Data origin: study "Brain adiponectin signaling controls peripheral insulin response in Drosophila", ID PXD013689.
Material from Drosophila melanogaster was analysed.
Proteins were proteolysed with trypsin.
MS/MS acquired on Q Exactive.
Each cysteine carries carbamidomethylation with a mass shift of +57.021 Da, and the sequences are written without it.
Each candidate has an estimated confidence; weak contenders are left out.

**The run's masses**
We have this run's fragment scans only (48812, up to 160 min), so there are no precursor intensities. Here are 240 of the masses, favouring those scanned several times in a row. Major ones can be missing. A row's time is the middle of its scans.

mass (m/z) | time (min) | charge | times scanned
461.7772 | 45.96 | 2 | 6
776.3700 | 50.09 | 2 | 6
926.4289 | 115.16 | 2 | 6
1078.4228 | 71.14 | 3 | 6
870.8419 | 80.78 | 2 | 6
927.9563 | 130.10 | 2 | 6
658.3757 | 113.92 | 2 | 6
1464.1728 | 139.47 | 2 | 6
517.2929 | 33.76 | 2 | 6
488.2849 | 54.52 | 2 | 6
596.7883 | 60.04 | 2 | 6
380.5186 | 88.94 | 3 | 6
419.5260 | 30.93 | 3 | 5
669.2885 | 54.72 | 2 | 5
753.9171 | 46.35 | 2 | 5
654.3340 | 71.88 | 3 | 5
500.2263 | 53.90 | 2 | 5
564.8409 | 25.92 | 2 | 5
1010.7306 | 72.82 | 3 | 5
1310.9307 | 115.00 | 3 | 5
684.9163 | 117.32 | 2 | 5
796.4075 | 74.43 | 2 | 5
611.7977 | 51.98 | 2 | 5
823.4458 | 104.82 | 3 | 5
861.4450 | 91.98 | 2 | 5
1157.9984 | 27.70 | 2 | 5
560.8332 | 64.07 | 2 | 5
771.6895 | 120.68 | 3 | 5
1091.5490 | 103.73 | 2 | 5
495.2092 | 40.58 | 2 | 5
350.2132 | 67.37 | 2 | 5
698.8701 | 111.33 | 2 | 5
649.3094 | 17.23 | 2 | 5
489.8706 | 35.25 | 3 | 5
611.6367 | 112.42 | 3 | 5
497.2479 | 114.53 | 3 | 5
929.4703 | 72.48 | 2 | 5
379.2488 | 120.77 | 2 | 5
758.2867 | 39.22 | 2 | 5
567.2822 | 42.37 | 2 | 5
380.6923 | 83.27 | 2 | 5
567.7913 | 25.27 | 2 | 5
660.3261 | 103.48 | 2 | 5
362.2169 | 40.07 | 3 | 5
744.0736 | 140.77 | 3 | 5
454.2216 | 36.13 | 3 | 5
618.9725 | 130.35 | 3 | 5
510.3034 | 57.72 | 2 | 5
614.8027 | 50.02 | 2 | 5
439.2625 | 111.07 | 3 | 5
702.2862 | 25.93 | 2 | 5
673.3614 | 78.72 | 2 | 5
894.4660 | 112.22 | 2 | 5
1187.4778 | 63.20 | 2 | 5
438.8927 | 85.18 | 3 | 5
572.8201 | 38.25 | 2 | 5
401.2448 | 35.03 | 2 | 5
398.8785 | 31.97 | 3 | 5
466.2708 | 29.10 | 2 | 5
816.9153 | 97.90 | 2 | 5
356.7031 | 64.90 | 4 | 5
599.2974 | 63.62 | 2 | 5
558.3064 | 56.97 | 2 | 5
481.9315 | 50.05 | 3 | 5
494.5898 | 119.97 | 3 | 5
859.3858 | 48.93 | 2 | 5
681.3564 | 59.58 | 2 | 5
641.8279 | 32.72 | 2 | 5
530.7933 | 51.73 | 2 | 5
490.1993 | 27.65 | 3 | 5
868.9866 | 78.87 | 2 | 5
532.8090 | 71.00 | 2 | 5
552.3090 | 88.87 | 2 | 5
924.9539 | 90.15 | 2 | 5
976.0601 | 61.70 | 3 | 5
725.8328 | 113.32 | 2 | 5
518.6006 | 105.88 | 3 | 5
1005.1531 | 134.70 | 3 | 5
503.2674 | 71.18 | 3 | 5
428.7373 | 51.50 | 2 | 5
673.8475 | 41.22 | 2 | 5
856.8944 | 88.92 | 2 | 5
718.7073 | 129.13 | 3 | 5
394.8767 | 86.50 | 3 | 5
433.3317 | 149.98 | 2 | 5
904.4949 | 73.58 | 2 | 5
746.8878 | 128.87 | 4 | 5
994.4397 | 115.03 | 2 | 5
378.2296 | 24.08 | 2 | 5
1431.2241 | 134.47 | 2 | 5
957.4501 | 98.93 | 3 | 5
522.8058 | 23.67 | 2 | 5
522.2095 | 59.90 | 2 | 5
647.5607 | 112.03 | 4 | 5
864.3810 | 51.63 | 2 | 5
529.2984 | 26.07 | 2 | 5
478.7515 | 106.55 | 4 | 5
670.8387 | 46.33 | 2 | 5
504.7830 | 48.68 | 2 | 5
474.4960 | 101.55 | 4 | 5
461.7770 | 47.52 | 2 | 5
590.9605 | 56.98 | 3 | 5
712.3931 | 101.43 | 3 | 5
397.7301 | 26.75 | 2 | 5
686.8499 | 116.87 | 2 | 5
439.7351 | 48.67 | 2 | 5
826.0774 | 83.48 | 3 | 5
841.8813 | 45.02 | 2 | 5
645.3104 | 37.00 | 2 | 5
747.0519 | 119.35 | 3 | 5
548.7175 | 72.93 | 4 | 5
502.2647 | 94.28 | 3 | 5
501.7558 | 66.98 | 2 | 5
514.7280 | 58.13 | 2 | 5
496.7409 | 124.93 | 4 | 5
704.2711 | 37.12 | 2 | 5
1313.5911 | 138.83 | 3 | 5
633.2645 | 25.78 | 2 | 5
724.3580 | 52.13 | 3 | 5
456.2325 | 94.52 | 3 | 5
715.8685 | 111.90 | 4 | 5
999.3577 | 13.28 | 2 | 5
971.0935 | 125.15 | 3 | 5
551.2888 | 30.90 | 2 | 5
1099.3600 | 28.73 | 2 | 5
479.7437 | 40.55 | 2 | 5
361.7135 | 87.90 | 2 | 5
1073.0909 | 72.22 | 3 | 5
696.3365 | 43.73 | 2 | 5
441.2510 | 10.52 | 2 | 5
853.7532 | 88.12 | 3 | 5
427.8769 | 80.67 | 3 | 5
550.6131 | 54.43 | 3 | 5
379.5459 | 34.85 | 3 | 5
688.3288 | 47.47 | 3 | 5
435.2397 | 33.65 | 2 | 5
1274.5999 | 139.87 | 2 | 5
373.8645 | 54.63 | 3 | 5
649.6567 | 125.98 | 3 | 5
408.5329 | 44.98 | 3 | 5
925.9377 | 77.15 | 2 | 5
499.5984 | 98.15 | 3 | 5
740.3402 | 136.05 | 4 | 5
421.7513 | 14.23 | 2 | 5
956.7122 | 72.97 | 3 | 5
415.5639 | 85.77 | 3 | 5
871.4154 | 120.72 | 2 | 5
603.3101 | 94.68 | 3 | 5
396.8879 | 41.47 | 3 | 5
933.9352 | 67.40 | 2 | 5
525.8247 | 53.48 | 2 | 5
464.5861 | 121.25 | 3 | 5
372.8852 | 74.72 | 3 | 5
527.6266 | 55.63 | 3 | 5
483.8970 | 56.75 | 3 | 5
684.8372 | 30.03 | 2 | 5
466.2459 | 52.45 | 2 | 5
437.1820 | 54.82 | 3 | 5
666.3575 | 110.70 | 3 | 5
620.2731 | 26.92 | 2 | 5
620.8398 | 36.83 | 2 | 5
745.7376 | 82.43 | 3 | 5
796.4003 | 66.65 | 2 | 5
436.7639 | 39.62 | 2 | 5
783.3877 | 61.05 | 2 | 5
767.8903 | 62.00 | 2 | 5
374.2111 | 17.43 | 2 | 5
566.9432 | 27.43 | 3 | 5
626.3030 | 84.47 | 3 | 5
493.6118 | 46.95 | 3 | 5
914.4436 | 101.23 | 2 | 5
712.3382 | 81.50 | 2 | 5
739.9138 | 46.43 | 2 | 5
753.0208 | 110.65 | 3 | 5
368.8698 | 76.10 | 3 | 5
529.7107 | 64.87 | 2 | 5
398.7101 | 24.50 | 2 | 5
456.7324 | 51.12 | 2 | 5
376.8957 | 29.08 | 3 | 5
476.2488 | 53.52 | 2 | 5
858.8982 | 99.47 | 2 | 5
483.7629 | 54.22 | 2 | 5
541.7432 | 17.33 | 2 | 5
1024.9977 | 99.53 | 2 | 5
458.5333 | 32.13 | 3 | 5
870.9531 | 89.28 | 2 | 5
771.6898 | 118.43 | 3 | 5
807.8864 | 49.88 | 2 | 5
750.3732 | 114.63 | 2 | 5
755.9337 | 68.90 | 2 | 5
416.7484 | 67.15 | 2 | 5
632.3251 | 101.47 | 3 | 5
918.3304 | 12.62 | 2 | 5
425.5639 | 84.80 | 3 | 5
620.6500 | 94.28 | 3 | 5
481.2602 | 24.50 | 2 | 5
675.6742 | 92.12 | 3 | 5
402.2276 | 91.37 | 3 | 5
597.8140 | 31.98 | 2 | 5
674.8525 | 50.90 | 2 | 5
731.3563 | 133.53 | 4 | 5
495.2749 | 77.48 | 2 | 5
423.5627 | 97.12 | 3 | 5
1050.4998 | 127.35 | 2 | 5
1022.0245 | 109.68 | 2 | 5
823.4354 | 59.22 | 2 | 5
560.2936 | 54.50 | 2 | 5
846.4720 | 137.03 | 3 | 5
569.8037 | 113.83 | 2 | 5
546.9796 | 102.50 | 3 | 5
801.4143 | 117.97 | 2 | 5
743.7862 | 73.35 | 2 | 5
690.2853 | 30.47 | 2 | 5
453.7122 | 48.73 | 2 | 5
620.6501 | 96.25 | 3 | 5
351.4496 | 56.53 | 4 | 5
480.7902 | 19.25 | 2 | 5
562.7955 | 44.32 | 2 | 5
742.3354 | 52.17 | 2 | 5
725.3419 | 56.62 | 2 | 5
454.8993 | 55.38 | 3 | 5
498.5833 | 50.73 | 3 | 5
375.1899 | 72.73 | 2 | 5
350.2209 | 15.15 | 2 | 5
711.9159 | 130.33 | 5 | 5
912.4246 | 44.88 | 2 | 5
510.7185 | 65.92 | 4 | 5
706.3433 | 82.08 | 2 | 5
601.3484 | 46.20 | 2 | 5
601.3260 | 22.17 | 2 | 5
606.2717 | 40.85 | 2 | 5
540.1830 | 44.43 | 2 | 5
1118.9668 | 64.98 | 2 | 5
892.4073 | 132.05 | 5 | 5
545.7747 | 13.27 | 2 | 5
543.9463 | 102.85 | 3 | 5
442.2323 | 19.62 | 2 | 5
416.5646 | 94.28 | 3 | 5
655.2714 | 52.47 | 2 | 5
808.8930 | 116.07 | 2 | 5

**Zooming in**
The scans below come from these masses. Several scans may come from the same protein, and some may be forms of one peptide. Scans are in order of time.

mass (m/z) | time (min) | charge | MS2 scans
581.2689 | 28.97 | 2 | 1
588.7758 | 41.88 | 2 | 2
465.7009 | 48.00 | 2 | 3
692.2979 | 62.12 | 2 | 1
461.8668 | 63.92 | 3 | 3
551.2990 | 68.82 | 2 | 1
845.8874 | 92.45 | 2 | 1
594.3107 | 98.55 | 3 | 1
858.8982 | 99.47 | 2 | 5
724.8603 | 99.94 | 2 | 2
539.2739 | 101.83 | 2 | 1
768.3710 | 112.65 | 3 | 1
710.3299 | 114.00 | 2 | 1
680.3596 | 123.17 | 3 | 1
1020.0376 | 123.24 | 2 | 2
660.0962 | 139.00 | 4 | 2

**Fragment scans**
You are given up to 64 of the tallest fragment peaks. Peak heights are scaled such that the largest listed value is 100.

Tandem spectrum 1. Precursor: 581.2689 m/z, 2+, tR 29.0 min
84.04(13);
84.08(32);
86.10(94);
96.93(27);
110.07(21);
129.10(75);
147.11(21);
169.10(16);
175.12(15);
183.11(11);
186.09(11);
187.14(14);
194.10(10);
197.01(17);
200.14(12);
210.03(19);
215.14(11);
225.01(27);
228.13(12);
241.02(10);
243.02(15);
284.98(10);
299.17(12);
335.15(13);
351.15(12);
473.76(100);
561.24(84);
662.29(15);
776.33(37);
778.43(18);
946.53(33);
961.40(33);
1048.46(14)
Annotation:
Imm-L/I: 86.10
y4: 561.24
y6: 776.33
y8: 961.40
y5: 662.29
y1: 175.12
y9: 1048.46
Imm-E-H2O: 84.04
y2: 335.15
b2-H2O: 183.11
Proposed peptide: LSGQNTPECR (confidence 0.99)
Protein: Uncharacterized protein, isoform E (Dmel\CG9795, Q8IPM6)

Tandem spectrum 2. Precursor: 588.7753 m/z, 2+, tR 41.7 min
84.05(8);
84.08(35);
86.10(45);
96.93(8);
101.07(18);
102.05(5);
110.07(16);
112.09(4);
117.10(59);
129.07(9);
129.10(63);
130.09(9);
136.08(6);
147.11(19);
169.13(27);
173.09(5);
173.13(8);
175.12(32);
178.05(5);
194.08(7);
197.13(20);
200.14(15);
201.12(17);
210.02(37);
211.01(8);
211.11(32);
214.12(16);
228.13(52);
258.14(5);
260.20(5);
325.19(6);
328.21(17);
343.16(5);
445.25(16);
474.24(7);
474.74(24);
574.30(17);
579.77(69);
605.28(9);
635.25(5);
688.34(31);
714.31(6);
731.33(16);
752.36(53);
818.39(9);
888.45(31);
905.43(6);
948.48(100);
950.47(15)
Annotation:
parent-H2O^2+: 579.77
Imm-L/I: 86.10
y1: 175.12
y6: 688.34
y8: 888.45
a1: 101.07
y5: 574.30
y4: 445.25
Imm-E-H2O: 84.05
Imm-E: 102.05
Imm-R-NH3: 112.09
Proposed peptide: QCSLNEGNVR (confidence 0.90)
Protein: Uncharacterized protein, isoform E (Dmel\CG9795, Q8IPM6)

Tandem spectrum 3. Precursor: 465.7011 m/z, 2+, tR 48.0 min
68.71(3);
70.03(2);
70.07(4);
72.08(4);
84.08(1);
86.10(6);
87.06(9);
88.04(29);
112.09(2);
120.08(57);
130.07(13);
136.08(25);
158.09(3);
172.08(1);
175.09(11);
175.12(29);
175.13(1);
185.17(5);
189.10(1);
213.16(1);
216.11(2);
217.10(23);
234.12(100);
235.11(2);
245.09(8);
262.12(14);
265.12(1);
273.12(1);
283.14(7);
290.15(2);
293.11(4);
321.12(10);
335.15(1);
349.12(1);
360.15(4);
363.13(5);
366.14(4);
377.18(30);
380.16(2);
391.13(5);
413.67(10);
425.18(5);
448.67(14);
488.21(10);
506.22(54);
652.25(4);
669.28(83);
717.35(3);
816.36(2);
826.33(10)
Annotation:
a2: 234.12
y5: 669.28
Imm-F: 120.08
y4: 506.22
y3: 377.18
y1: 175.12
Imm-D: 88.04
Imm-Y: 136.08
b2: 262.12
y4-H2O: 488.21
a1: 87.06
b2-NH3: 245.09
b3: 425.18
y3-NH3: 360.15
y5-NH3: 652.25
int YE: 293.11
y1-NH3: 158.09
y2: 290.15
y6: 816.36
Imm-R-NH3: 112.09
int YE-CO: 265.12
y2-NH3: 273.12
y5^2+: 335.15
Proposed peptide: NFYESDR (confidence 0.99)
Protein: RE45003p (CG14500, Q5BIF1)

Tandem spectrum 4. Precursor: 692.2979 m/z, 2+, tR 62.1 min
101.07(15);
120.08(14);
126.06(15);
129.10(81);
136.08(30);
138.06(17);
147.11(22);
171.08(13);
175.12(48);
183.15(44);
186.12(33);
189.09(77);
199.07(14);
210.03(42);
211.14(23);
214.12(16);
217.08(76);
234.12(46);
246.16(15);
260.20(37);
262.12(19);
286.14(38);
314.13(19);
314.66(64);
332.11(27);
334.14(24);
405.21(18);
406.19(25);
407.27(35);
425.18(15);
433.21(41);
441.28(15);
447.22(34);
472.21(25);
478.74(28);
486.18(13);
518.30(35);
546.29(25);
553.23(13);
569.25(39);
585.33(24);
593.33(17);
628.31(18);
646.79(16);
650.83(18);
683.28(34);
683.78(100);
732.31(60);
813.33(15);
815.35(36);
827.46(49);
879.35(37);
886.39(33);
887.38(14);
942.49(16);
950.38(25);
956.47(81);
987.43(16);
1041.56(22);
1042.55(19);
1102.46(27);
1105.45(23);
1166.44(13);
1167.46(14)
Against scan 3, this peptide measures about 453.19 Da heavier. Recurring here: that scan's b2, b3 and y1.
Annotation:
parent-NH3^2+: 683.78
y1: 175.12
a2: 234.12
parent-H2O^2+: 683.28
Imm-Y: 136.08
int ESD: 332.11
y3: 472.21
y8-NH3: 1105.45
b2: 262.12
y4: 628.31
y6-NH3: 813.33
b3: 425.18
Imm-F: 120.08
y8-NH3^2+: 553.23
Proposed peptide: NFYESDRHCR (confidence 0.99)
Protein: RE45003p (CG14500, Q5BIF1)

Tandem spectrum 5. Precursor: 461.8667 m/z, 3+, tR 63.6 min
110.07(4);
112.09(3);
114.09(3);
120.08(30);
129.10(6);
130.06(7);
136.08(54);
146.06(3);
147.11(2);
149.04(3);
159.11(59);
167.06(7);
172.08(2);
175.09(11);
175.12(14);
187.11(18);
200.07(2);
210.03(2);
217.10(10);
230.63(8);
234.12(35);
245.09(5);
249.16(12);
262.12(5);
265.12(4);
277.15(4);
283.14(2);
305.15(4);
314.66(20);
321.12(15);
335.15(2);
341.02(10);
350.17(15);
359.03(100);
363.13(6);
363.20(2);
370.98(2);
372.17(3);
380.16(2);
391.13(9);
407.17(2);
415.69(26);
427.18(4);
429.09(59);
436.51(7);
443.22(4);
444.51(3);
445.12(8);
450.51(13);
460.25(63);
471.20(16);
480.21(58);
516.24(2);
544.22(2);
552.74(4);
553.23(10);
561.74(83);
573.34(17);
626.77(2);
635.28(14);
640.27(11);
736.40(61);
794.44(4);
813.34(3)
Against scan 3, this peptide measures about 453.19 Da heavier. The peaks in common include that scan's b2 and y1. Shifted by that mass, divided by the ion's charge: that scan's y5^2+ to 561.74 (y8^2+ here).
Annotation:
y8^2+: 561.74
y7^2+: 480.21
Imm-Y: 136.08
a2: 234.12
Imm-F: 120.08
y6^2+: 415.69
y4^2+: 314.66
y7-H2O^2+: 471.20
y9^2+: 635.28
y1: 175.12
y8-NH3^2+: 553.23
b2-NH3: 245.09
b2: 262.12
Imm-H: 110.07
y8-H2O^2+: 552.74
y6-NH3: 813.34
y5^2+: 372.17
Imm-R-NH3: 112.09
y2: 335.15
b3-H2O: 407.17
y9-NH3^2+: 626.77
Proposed peptide: NFYESDRHCR (confidence 0.99)
Protein: RE45003p (CG14500, Q5BIF1)

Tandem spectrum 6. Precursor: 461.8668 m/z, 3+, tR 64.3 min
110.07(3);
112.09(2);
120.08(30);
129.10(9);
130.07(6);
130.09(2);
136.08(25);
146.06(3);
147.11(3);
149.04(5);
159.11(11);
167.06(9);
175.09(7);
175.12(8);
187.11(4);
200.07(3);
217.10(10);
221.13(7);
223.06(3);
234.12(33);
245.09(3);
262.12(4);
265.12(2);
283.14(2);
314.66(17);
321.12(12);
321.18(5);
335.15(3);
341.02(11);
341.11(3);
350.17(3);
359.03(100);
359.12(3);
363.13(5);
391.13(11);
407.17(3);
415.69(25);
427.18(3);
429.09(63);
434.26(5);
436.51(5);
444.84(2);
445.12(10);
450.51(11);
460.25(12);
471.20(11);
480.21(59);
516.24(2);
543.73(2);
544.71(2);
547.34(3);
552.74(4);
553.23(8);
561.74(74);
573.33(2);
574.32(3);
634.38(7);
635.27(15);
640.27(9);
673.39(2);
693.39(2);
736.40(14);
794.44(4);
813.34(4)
The same precursor as scan 5. The peaks in common include that scan's b2, y1, y2, y4^2+, y6^2+, y7^2+, y8^2+ and y9^2+.
Annotation:
y8^2+: 561.74
y7^2+: 480.21
a2: 234.12
Imm-F: 120.08
y6^2+: 415.69
Imm-Y: 136.08
y4^2+: 314.66
y9^2+: 635.27
y7-H2O^2+: 471.20
y1: 175.12
y8-NH3^2+: 553.23
y8-H2O^2+: 552.74
y6-NH3: 813.34
b2: 262.12
Imm-H: 110.07
b3-H2O: 407.17
b2-NH3: 245.09
y2: 335.15
Imm-R-NH3: 112.09
Proposed peptide: NFYESDRHCR (confidence 0.99)
Protein: RE45003p (CG14500, Q5BIF1)

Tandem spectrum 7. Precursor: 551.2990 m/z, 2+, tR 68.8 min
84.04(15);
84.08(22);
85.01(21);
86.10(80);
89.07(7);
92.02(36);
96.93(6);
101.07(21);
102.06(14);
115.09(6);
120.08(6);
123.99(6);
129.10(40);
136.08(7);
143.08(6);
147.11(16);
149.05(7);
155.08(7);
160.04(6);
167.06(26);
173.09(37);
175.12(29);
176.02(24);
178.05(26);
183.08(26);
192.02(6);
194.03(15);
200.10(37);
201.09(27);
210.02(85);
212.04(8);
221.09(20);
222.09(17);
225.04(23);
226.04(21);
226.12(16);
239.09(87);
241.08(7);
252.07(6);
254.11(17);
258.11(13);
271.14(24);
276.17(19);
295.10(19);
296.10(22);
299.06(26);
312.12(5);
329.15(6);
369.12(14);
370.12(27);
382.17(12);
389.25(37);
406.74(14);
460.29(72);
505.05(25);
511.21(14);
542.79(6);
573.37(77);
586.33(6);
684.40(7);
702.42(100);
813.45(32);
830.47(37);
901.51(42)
Annotation:
y6: 702.42
Imm-L/I: 86.10
y5: 573.37
y4: 460.29
y8: 901.51
y7: 830.47
a2: 173.09
int AQ: 200.10
y3: 389.25
y7-NH3: 813.45
y1: 175.12
b2: 201.09
b2-H2O: 183.08
int AAQ: 271.14
Imm-Q: 101.07
y2: 276.17
b3-H2O: 254.11
Imm-E-H2O: 84.04
a1: 102.06
b5-H2O: 511.21
y7-H2O^2+: 406.74
int QE: 258.11
b4-H2O: 382.17
y6-H2O: 684.40
int AA-CO: 115.09
int AQE: 329.15
int AA: 143.08
Proposed peptide: EAAQELALTR (confidence 0.99)
Protein: Protein SDA1 homolog (Mys45A, Q7KKH3)

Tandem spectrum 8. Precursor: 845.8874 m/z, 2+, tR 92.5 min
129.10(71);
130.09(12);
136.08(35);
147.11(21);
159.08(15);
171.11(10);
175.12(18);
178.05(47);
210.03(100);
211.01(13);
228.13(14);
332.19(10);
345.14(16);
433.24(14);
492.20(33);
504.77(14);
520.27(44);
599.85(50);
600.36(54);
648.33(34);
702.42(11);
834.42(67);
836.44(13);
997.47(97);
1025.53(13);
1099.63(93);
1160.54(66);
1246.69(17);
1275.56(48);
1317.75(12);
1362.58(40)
Annotation:
y8: 997.47
y1-H2O: 129.10
y7: 834.42
y9: 1160.54
y10: 1275.56
y5: 520.27
y11: 1362.58
Imm-Y: 136.08
y6: 648.33
y1: 147.11
int GT: 159.08
y4: 433.24
b3: 228.13
y1-NH3: 130.09
b2: 171.11
y3: 332.19
Proposed peptide: LGGTSDYYWQSTGQK (confidence 0.99)
Protein: RE45003p (CG14500, Q5BIF1)

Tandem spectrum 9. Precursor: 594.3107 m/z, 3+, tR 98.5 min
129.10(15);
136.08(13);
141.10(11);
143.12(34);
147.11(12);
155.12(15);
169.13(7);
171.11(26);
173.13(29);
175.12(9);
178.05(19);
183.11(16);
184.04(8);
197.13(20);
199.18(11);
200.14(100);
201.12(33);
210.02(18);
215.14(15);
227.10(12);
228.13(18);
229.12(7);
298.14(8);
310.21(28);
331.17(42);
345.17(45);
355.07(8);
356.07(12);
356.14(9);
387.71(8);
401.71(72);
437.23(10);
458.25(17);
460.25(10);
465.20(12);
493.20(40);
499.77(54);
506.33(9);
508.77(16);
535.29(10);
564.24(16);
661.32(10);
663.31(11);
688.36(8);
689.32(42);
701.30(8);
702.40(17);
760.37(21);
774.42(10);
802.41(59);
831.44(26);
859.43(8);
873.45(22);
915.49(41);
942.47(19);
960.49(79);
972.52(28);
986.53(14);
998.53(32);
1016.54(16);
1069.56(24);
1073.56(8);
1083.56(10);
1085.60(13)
Annotation: none
Proposed peptide: unknown

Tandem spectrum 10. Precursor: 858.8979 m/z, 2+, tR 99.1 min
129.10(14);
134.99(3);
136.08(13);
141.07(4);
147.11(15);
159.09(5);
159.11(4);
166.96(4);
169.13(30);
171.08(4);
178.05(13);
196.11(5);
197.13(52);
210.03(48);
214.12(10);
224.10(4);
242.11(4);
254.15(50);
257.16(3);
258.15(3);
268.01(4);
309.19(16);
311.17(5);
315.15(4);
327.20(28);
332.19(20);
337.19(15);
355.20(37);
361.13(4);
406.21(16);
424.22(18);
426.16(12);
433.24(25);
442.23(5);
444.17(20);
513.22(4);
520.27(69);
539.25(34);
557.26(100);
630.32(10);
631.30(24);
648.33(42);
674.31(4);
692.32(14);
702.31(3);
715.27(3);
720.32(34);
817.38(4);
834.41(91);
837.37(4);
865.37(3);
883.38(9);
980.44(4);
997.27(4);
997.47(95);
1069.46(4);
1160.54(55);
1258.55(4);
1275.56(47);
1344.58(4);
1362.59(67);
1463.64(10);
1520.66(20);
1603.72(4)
Compared with scan 8, this peptide measures about 26.02 Da heavier. Shared peaks include that scan's y4, y5, y6, y7, y8, y9, y10 and y11. Moved by the same mass: that scan's b2 to 197.13, b3 to 254.15.
Annotation:
b6: 557.26
y8: 997.47
y7: 834.41
y5: 520.27
y11: 1362.59
y9: 1160.54
b2: 197.13
b3: 254.15
y10: 1275.56
y6: 648.33
b4: 355.20
b7: 720.32
b6-H2O: 539.25
a2: 169.13
a4: 327.20
y4: 433.24
y6-NH3: 631.30
y3: 332.19
y13: 1520.66
b5-H2O: 424.22
b4-H2O: 337.19
y1: 147.11
a7: 692.32
y1-H2O: 129.10
Imm-Y: 136.08
y6-H2O: 630.32
y12: 1463.64
b8: 883.38
b5: 442.23
Imm-W: 159.09
int GTSD: 361.13
y11-H2O: 1344.58
int WQ: 315.15
y8-NH3: 980.44
y7-NH3: 817.38
y10-NH3: 1258.55
b9: 1069.46
b8-H2O: 865.37
y2-H2O: 257.16
y2-NH3: 258.15
b7-H2O: 702.31
Proposed peptide: (+26.02)-LGGTSDYYWQSTGQK (confidence 0.90)
Protein: RE45003p (CG14500, Q5BIF1)

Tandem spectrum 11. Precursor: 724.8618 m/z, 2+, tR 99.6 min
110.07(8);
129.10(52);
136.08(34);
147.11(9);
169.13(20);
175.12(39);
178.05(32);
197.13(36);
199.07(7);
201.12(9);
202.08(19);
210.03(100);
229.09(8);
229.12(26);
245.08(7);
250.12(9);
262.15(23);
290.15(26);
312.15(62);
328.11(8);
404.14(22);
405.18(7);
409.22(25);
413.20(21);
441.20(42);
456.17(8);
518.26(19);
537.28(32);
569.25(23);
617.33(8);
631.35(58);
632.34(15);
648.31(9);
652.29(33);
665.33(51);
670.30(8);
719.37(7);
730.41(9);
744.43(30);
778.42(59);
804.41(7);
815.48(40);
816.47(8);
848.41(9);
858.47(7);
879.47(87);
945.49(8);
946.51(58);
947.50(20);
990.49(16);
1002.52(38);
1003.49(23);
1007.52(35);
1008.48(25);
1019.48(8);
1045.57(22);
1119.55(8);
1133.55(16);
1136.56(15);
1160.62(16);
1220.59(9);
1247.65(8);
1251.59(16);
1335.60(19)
Annotation:
y6: 631.35
y9: 946.51
y8: 815.48
y1: 175.12
y7: 744.43
b4: 404.14
y10: 1045.57
b2: 202.08
y11: 1160.62
y12: 1247.65
Proposed peptide: NSSDVMAIGLNATR (confidence 0.99)
Protein: Protein SDA1 homolog (Mys45A, Q7KKH3)

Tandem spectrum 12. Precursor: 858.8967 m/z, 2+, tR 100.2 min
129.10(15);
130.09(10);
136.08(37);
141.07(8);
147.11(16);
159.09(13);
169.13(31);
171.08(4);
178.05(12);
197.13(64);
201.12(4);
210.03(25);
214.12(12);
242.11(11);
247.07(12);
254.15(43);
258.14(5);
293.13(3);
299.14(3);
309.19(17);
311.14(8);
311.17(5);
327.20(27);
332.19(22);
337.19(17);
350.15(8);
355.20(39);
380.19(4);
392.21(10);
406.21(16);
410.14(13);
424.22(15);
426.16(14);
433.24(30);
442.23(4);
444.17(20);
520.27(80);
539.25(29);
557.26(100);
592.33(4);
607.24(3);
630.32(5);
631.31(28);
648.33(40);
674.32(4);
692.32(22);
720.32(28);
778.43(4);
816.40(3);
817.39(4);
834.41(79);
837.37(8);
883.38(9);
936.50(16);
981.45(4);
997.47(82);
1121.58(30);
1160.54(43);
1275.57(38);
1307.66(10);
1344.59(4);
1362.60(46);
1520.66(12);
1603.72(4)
Same precursor as scan 10. Recurring here: scan 10's y5, y6, y7, y8, y9, y10, y11 and y13.
Annotation:
b6: 557.26
y8: 997.47
y5: 520.27
y7: 834.41
b2: 197.13
y11: 1362.60
y9: 1160.54
b3: 254.15
y6: 648.33
b4: 355.20
y10: 1275.57
Imm-Y: 136.08
a2: 169.13
y4: 433.24
b6-H2O: 539.25
b7: 720.32
y6-NH3: 631.31
a4: 327.20
a7: 692.32
y3: 332.19
b4-H2O: 337.19
y1: 147.11
y1-H2O: 129.10
b5-H2O: 424.22
Imm-W: 159.09
y13: 1520.66
y1-NH3: 130.09
b8: 883.38
int YW: 350.15
y6-H2O: 630.32
y2-NH3: 258.14
y7-NH3: 817.39
b5: 442.23
y11-H2O: 1344.59
y7-H2O: 816.40
Proposed peptide: (+26.02)-LGGTSDYYWQSTGQK (confidence 0.90)
Protein: RE45003p (CG14500, Q5BIF1)

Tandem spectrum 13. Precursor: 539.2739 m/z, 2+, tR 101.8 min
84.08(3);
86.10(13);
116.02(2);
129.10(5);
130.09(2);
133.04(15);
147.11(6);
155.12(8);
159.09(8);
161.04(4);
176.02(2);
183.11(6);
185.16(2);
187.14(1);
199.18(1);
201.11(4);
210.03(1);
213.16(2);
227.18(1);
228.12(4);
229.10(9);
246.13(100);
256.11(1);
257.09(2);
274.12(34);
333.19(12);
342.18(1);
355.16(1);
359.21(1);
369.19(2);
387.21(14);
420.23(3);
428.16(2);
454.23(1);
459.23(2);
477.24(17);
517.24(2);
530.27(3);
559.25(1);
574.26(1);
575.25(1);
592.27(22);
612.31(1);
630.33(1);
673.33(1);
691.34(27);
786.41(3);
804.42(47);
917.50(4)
Annotation:
a2: 246.13
y7: 804.42
b2: 274.12
y6: 691.34
y5: 592.27
y4: 477.24
a1: 133.04
b3: 387.21
Imm-L/I: 86.10
y2: 333.19
Imm-W: 159.09
y1: 147.11
y1-H2O: 129.10
y8: 917.50
Imm-K-NH3: 84.08
y3: 420.23
y7-H2O: 786.41
parent-H2O^2+: 530.27
y1-NH3: 130.09
int LV-CO: 185.16
y4-H2O: 459.23
b3-H2O: 369.19
int LV: 213.16
b2-H2O: 256.11
y6-H2O: 673.33
y5-H2O: 574.26
a3: 359.21
int LL: 227.18
int LL-CO: 199.18
Proposed peptide: CLLVDGSWK (confidence 0.99)
Protein: RE45003p (CG14500, Q5BIF1)

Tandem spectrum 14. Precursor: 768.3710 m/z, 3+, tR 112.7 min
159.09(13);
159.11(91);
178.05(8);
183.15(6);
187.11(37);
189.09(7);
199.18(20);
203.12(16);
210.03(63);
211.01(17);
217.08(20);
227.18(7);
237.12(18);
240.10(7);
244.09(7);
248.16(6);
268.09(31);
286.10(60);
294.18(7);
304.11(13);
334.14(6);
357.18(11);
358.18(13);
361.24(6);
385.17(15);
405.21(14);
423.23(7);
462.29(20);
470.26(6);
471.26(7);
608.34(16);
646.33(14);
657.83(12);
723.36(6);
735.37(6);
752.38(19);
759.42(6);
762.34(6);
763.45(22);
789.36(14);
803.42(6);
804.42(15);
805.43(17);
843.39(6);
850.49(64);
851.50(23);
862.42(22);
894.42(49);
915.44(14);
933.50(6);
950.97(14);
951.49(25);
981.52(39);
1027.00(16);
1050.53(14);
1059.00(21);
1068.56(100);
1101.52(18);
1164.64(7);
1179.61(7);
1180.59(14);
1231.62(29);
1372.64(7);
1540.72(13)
Annotation:
y7: 752.38
y9: 1101.52
a2: 203.12
y8: 915.44
Imm-W: 159.09
y14: 1540.72
y12: 1372.64
y14-NH3^2+: 762.34
Proposed peptide: MVYLQQPAAAEWYGSAPHQR (confidence 0.90)
Protein: RE13370p (Dmel\CG11370, Q9VNS3)

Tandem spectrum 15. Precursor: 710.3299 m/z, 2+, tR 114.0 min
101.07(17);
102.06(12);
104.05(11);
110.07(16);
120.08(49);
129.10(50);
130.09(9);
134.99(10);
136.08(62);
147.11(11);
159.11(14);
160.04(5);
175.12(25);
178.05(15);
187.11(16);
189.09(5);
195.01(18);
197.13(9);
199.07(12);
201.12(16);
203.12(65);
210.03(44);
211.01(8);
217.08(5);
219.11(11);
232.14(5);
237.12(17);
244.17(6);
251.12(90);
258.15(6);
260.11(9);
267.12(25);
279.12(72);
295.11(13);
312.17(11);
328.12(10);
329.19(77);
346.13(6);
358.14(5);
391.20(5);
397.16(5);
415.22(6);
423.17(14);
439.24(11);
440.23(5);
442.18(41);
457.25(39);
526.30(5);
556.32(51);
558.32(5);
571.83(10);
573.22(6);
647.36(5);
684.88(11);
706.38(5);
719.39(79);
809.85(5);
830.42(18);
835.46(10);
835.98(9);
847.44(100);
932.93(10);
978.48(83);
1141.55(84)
Annotation:
y7: 847.44
a2: 251.12
y9: 1141.55
y8: 978.48
y6: 719.39
y3: 329.19
b2: 279.12
Imm-Y: 136.08
y5: 556.32
Imm-F: 120.08
b3: 442.18
y4: 457.25
int MY-CO: 267.12
y1: 175.12
Imm-Q: 101.07
int YMQ: 423.17
int MY: 295.11
Imm-M: 104.05
y4-H2O: 439.24
y3-NH3: 312.17
int MQ: 260.11
b4: 573.22
y4-NH3: 440.23
y2: 232.14
int QYV: 391.20
Proposed peptide: FMYMQYVQPGR (confidence 0.99)
Protein: RE13370p (Dmel\CG11370, Q9VNS3)

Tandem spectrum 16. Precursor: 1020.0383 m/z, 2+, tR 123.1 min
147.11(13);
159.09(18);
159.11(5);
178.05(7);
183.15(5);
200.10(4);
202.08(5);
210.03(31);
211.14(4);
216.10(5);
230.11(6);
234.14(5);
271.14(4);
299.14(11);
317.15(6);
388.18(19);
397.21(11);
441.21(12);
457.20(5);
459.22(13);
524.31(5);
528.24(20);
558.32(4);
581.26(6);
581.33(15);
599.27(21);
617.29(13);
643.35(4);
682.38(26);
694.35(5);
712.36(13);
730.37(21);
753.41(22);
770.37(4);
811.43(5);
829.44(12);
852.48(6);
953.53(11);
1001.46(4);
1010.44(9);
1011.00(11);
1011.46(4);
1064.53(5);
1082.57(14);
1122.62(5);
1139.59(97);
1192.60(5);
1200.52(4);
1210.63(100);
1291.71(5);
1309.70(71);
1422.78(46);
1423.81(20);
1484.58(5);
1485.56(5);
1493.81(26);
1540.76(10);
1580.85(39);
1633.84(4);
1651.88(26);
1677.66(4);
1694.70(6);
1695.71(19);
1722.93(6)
Annotation:
y12: 1210.63
y11: 1139.59
y13: 1309.70
y14: 1422.78
y16: 1580.85
y15: 1493.81
y17: 1651.88
y6: 682.38
y7: 753.41
b7-H2O: 599.27
b8: 730.37
b6-H2O: 528.24
b4: 388.18
y5: 581.33
y10: 1082.57
b5: 459.22
y1: 147.11
b8-H2O: 712.36
b7: 617.29
b5-H2O: 441.21
b9: 829.44
y9: 953.53
b3-H2O: 299.14
y8: 852.48
b3: 317.15
y18: 1722.93
int TQ: 230.11
y12-H2O: 1192.60
b9-H2O: 811.43
y4: 524.31
int QAA: 271.14
int QA: 200.10
Proposed peptide: STQAASALVAGETVATGTYLK (confidence 0.99)
Protein: RE13370p (Dmel\CG11370, Q9VNS3)

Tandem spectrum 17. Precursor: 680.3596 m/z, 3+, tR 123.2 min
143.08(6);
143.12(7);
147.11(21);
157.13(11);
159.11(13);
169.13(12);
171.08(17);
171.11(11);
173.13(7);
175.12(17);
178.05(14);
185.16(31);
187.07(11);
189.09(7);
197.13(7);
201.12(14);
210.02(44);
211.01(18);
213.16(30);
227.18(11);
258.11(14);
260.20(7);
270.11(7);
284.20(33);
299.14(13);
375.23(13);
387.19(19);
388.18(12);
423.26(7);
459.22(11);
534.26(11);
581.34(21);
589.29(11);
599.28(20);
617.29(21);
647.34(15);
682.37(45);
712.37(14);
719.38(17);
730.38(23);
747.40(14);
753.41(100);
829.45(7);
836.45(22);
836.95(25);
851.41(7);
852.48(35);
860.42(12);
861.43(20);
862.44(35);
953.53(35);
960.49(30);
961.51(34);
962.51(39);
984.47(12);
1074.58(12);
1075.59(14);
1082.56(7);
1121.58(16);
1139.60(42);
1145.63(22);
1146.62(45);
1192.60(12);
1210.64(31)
Same neutral mass as scan 16, in a different charge state and at about the same time. Shared peaks include scan 16's y5, y6, y7, y8, y9, y10, y11 and y12.
Annotation:
y7: 753.41
y6: 682.37
y11: 1139.60
y9: 953.53
y8: 852.48
int ALV: 284.20
int LV-CO: 185.16
y12: 1210.64
int LV: 213.16
b8: 730.38
b7: 617.29
y1: 147.11
y5: 581.34
b7-H2O: 599.28
int GETV: 387.19
b2-H2O: 171.08
y11-H2O: 1121.58
b8-H2O: 712.37
int AGE: 258.11
int TV: 201.12
y15^2+: 747.40
b3-H2O: 299.14
b4: 388.18
y12-H2O: 1192.60
int VA: 171.11
a7: 589.29
b5: 459.22
int GE: 187.07
int TV-CO: 173.13
int VA-CO: 143.12
y10: 1082.56
y3: 423.26
b2: 189.09
y2: 260.20
b9: 829.45
int AA: 143.08
Proposed peptide: STQAASALVAGETVATGTYLK (confidence 0.99)
Protein: RE13370p (Dmel\CG11370, Q9VNS3)

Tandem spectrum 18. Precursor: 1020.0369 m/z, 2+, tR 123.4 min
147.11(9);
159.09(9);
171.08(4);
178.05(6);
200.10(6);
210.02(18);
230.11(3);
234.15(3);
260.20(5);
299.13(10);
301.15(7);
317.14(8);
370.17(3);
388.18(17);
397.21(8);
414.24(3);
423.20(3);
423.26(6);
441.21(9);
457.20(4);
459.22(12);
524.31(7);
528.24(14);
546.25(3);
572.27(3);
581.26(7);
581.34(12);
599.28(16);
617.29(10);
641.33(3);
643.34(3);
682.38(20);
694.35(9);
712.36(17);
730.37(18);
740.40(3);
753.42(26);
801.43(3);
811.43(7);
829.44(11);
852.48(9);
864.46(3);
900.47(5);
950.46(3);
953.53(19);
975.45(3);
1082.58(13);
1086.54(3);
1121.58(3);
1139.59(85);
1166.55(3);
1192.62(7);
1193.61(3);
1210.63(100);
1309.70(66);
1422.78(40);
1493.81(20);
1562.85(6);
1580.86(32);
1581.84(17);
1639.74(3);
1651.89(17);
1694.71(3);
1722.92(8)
Same neutral mass as scan 17, at another charge and at about the same time. The peaks in common include scan 17's y3, y6, y7, y8, y9, y10, y11 and y12.
Annotation:
y12: 1210.63
y11: 1139.59
y13: 1309.70
y14: 1422.78
y16: 1580.86
y7: 753.42
y6: 682.38
y15: 1493.81
y9: 953.53
b8: 730.37
b4: 388.18
b8-H2O: 712.36
y17: 1651.89
b7-H2O: 599.28
b6-H2O: 528.24
y10: 1082.58
b5: 459.22
b9: 829.44
b3-H2O: 299.13
b7: 617.29
b5-H2O: 441.21
y8: 852.48
y1: 147.11
b3: 317.14
y18: 1722.92
b9-H2O: 811.43
int TQA: 301.15
y12-H2O: 1192.62
y4: 524.31
y3: 423.26
int QA: 200.10
y16-H2O: 1562.85
b10: 900.47
y2: 260.20
b2-H2O: 171.08
b6: 546.25
y11-H2O: 1121.58
int TQ: 230.11
b4-H2O: 370.17
b12: 1086.54
y12-NH3: 1193.61
Proposed peptide: STQAASALVAGETVATGTYLK (confidence 0.99)
Protein: RE13370p (Dmel\CG11370, Q9VNS3)

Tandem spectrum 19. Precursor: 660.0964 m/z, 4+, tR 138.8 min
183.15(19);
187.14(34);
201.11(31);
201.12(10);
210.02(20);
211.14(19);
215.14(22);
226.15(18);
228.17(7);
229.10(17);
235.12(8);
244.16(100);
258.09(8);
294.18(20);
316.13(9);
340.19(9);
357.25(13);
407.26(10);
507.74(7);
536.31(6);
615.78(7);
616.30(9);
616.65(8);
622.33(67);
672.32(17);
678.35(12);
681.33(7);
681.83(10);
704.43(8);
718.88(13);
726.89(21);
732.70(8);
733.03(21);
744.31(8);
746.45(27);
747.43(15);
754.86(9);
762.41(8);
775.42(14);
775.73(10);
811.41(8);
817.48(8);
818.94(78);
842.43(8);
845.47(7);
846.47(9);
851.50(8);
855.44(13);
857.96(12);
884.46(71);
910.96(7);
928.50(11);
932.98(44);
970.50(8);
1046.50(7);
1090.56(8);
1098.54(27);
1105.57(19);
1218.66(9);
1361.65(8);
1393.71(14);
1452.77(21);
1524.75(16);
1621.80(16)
Annotation:
a2: 187.14
y18^2+: 1098.54
y6: 746.45
b2: 215.14
y12^2+: 726.89
y18^3+ iso1: 733.03
y12: 1452.77
y2: 294.18
y9: 1105.57
y14^2+: 855.44
y11^2+: 678.35
b8: 928.50
y3: 407.26
y10: 1218.66
int PLE: 340.19
int PCTQWA: 744.31
y18^3+: 732.70
y13^2+: 762.41
y7: 817.48
b15^2+: 910.96
y4: 536.31
Proposed peptide: LTVKPCTQWAPHICQAPLEIFK (confidence 0.99)
Protein: RE45003p (CG14500, Q5BIF1)
Likely also present: IPMSLGRDEQFSLFLPK [z=3] - b2 211.14, y2 244.16, y3 357.25, y6 704.43, y7 851.50, b12 1361.65, b14 1621.80

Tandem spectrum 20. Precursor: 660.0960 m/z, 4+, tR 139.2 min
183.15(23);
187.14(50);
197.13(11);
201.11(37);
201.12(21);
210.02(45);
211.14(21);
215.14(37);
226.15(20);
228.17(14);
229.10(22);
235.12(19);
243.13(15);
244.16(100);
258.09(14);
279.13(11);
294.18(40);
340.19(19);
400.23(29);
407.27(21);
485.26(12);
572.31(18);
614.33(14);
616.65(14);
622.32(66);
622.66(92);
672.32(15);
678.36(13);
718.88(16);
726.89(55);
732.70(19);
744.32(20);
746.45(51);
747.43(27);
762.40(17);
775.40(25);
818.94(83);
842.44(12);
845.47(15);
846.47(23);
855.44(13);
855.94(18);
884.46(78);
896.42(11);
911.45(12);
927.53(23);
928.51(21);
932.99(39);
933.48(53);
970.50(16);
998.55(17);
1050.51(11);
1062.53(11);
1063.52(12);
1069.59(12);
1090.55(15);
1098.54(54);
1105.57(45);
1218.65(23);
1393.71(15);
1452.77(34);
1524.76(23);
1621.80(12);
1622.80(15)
Same precursor as scan 19 and at about the same time. Shared peaks include scan 19's y10, y11^2+, y12, y12^2+, y13^2+, y14^2+, y18^2+ and y18^3+.
Annotation:
y12^2+: 726.89
y18^2+: 1098.54
y6: 746.45
a2: 187.14
y9: 1105.57
y2: 294.18
b2: 215.14
y12: 1452.77
y19^3+: 775.40
y8-H2O: 927.53
y10: 1218.65
y3: 407.27
b8: 928.51
int PCTQWA: 744.32
int PLE: 340.19
y18^3+: 732.70
y14^2+ iso1: 855.94
y13^2+: 762.40
y14^2+: 855.44
y11^2+: 678.36
b8-NH3: 911.45
b2-H2O: 197.13
Proposed peptide: LTVKPCTQWAPHICQAPLEIFK (confidence 0.99)
Protein: RE45003p (CG14500, Q5BIF1)

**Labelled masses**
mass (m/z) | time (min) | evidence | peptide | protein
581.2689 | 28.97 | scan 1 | LSGQNTPECR | Uncharacterized protein, isoform E (Q8IPM6)
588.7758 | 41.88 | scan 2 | QCSLNEGNVR | Uncharacterized protein, isoform E (Q8IPM6)
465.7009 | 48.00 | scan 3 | NFYESDR | RE45003p (Q5BIF1)
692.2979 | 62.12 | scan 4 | NFYESDRHCR | RE45003p (Q5BIF1)
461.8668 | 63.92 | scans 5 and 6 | NFYESDRHCR | RE45003p (Q5BIF1)
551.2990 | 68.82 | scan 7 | EAAQELALTR | Mys45A
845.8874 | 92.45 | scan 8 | LGGTSDYYWQSTGQK | RE45003p (Q5BIF1)
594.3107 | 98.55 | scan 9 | unassigned | -
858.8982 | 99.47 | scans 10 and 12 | (+26.02)-LGGTSDYYWQSTGQK | RE45003p (Q5BIF1)
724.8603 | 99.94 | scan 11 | NSSDVMAIGLNATR | Mys45A
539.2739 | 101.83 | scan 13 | CLLVDGSWK | RE45003p (Q5BIF1)
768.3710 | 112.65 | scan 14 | MVYLQQPAAAEWYGSAPHQR | RE13370p (Q9VNS3)
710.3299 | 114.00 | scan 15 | FMYMQYVQPGR | RE13370p (Q9VNS3)
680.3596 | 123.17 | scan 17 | STQAASALVAGETVATGTYLK | RE13370p (Q9VNS3)
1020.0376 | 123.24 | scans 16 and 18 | STQAASALVAGETVATGTYLK | RE13370p (Q9VNS3)
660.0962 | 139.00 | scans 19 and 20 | LTVKPCTQWAPHICQAPLEIFK | RE45003p (Q5BIF1)

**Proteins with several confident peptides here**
- Scans 1 and 2: 2 peptides of Uncharacterized protein, isoform E (Dmel\CG9795, Q8IPM6). These scans cover residues 319-328 and 467-476 of its 736 residues.
- Scans 3, 4, 5, 6, 8, 10, 12, 13, 19 and 20: 5 peptides of RE45003p (CG14500, Q5BIF1). These scans cover residues 45-63, 102-116 and 155-176 of its 193 residues.
- Scans 7 and 11: 2 peptides of Protein SDA1 homolog (Mys45A, Q7KKH3). These scans cover residues 386-399 and 578-587 of its 712 residues.
- Scans 14, 15, 16, 17 and 18: 3 peptides of RE13370p (Dmel\CG11370, Q9VNS3). These scans cover residues 28-58 and 63-83 of its 346 residues.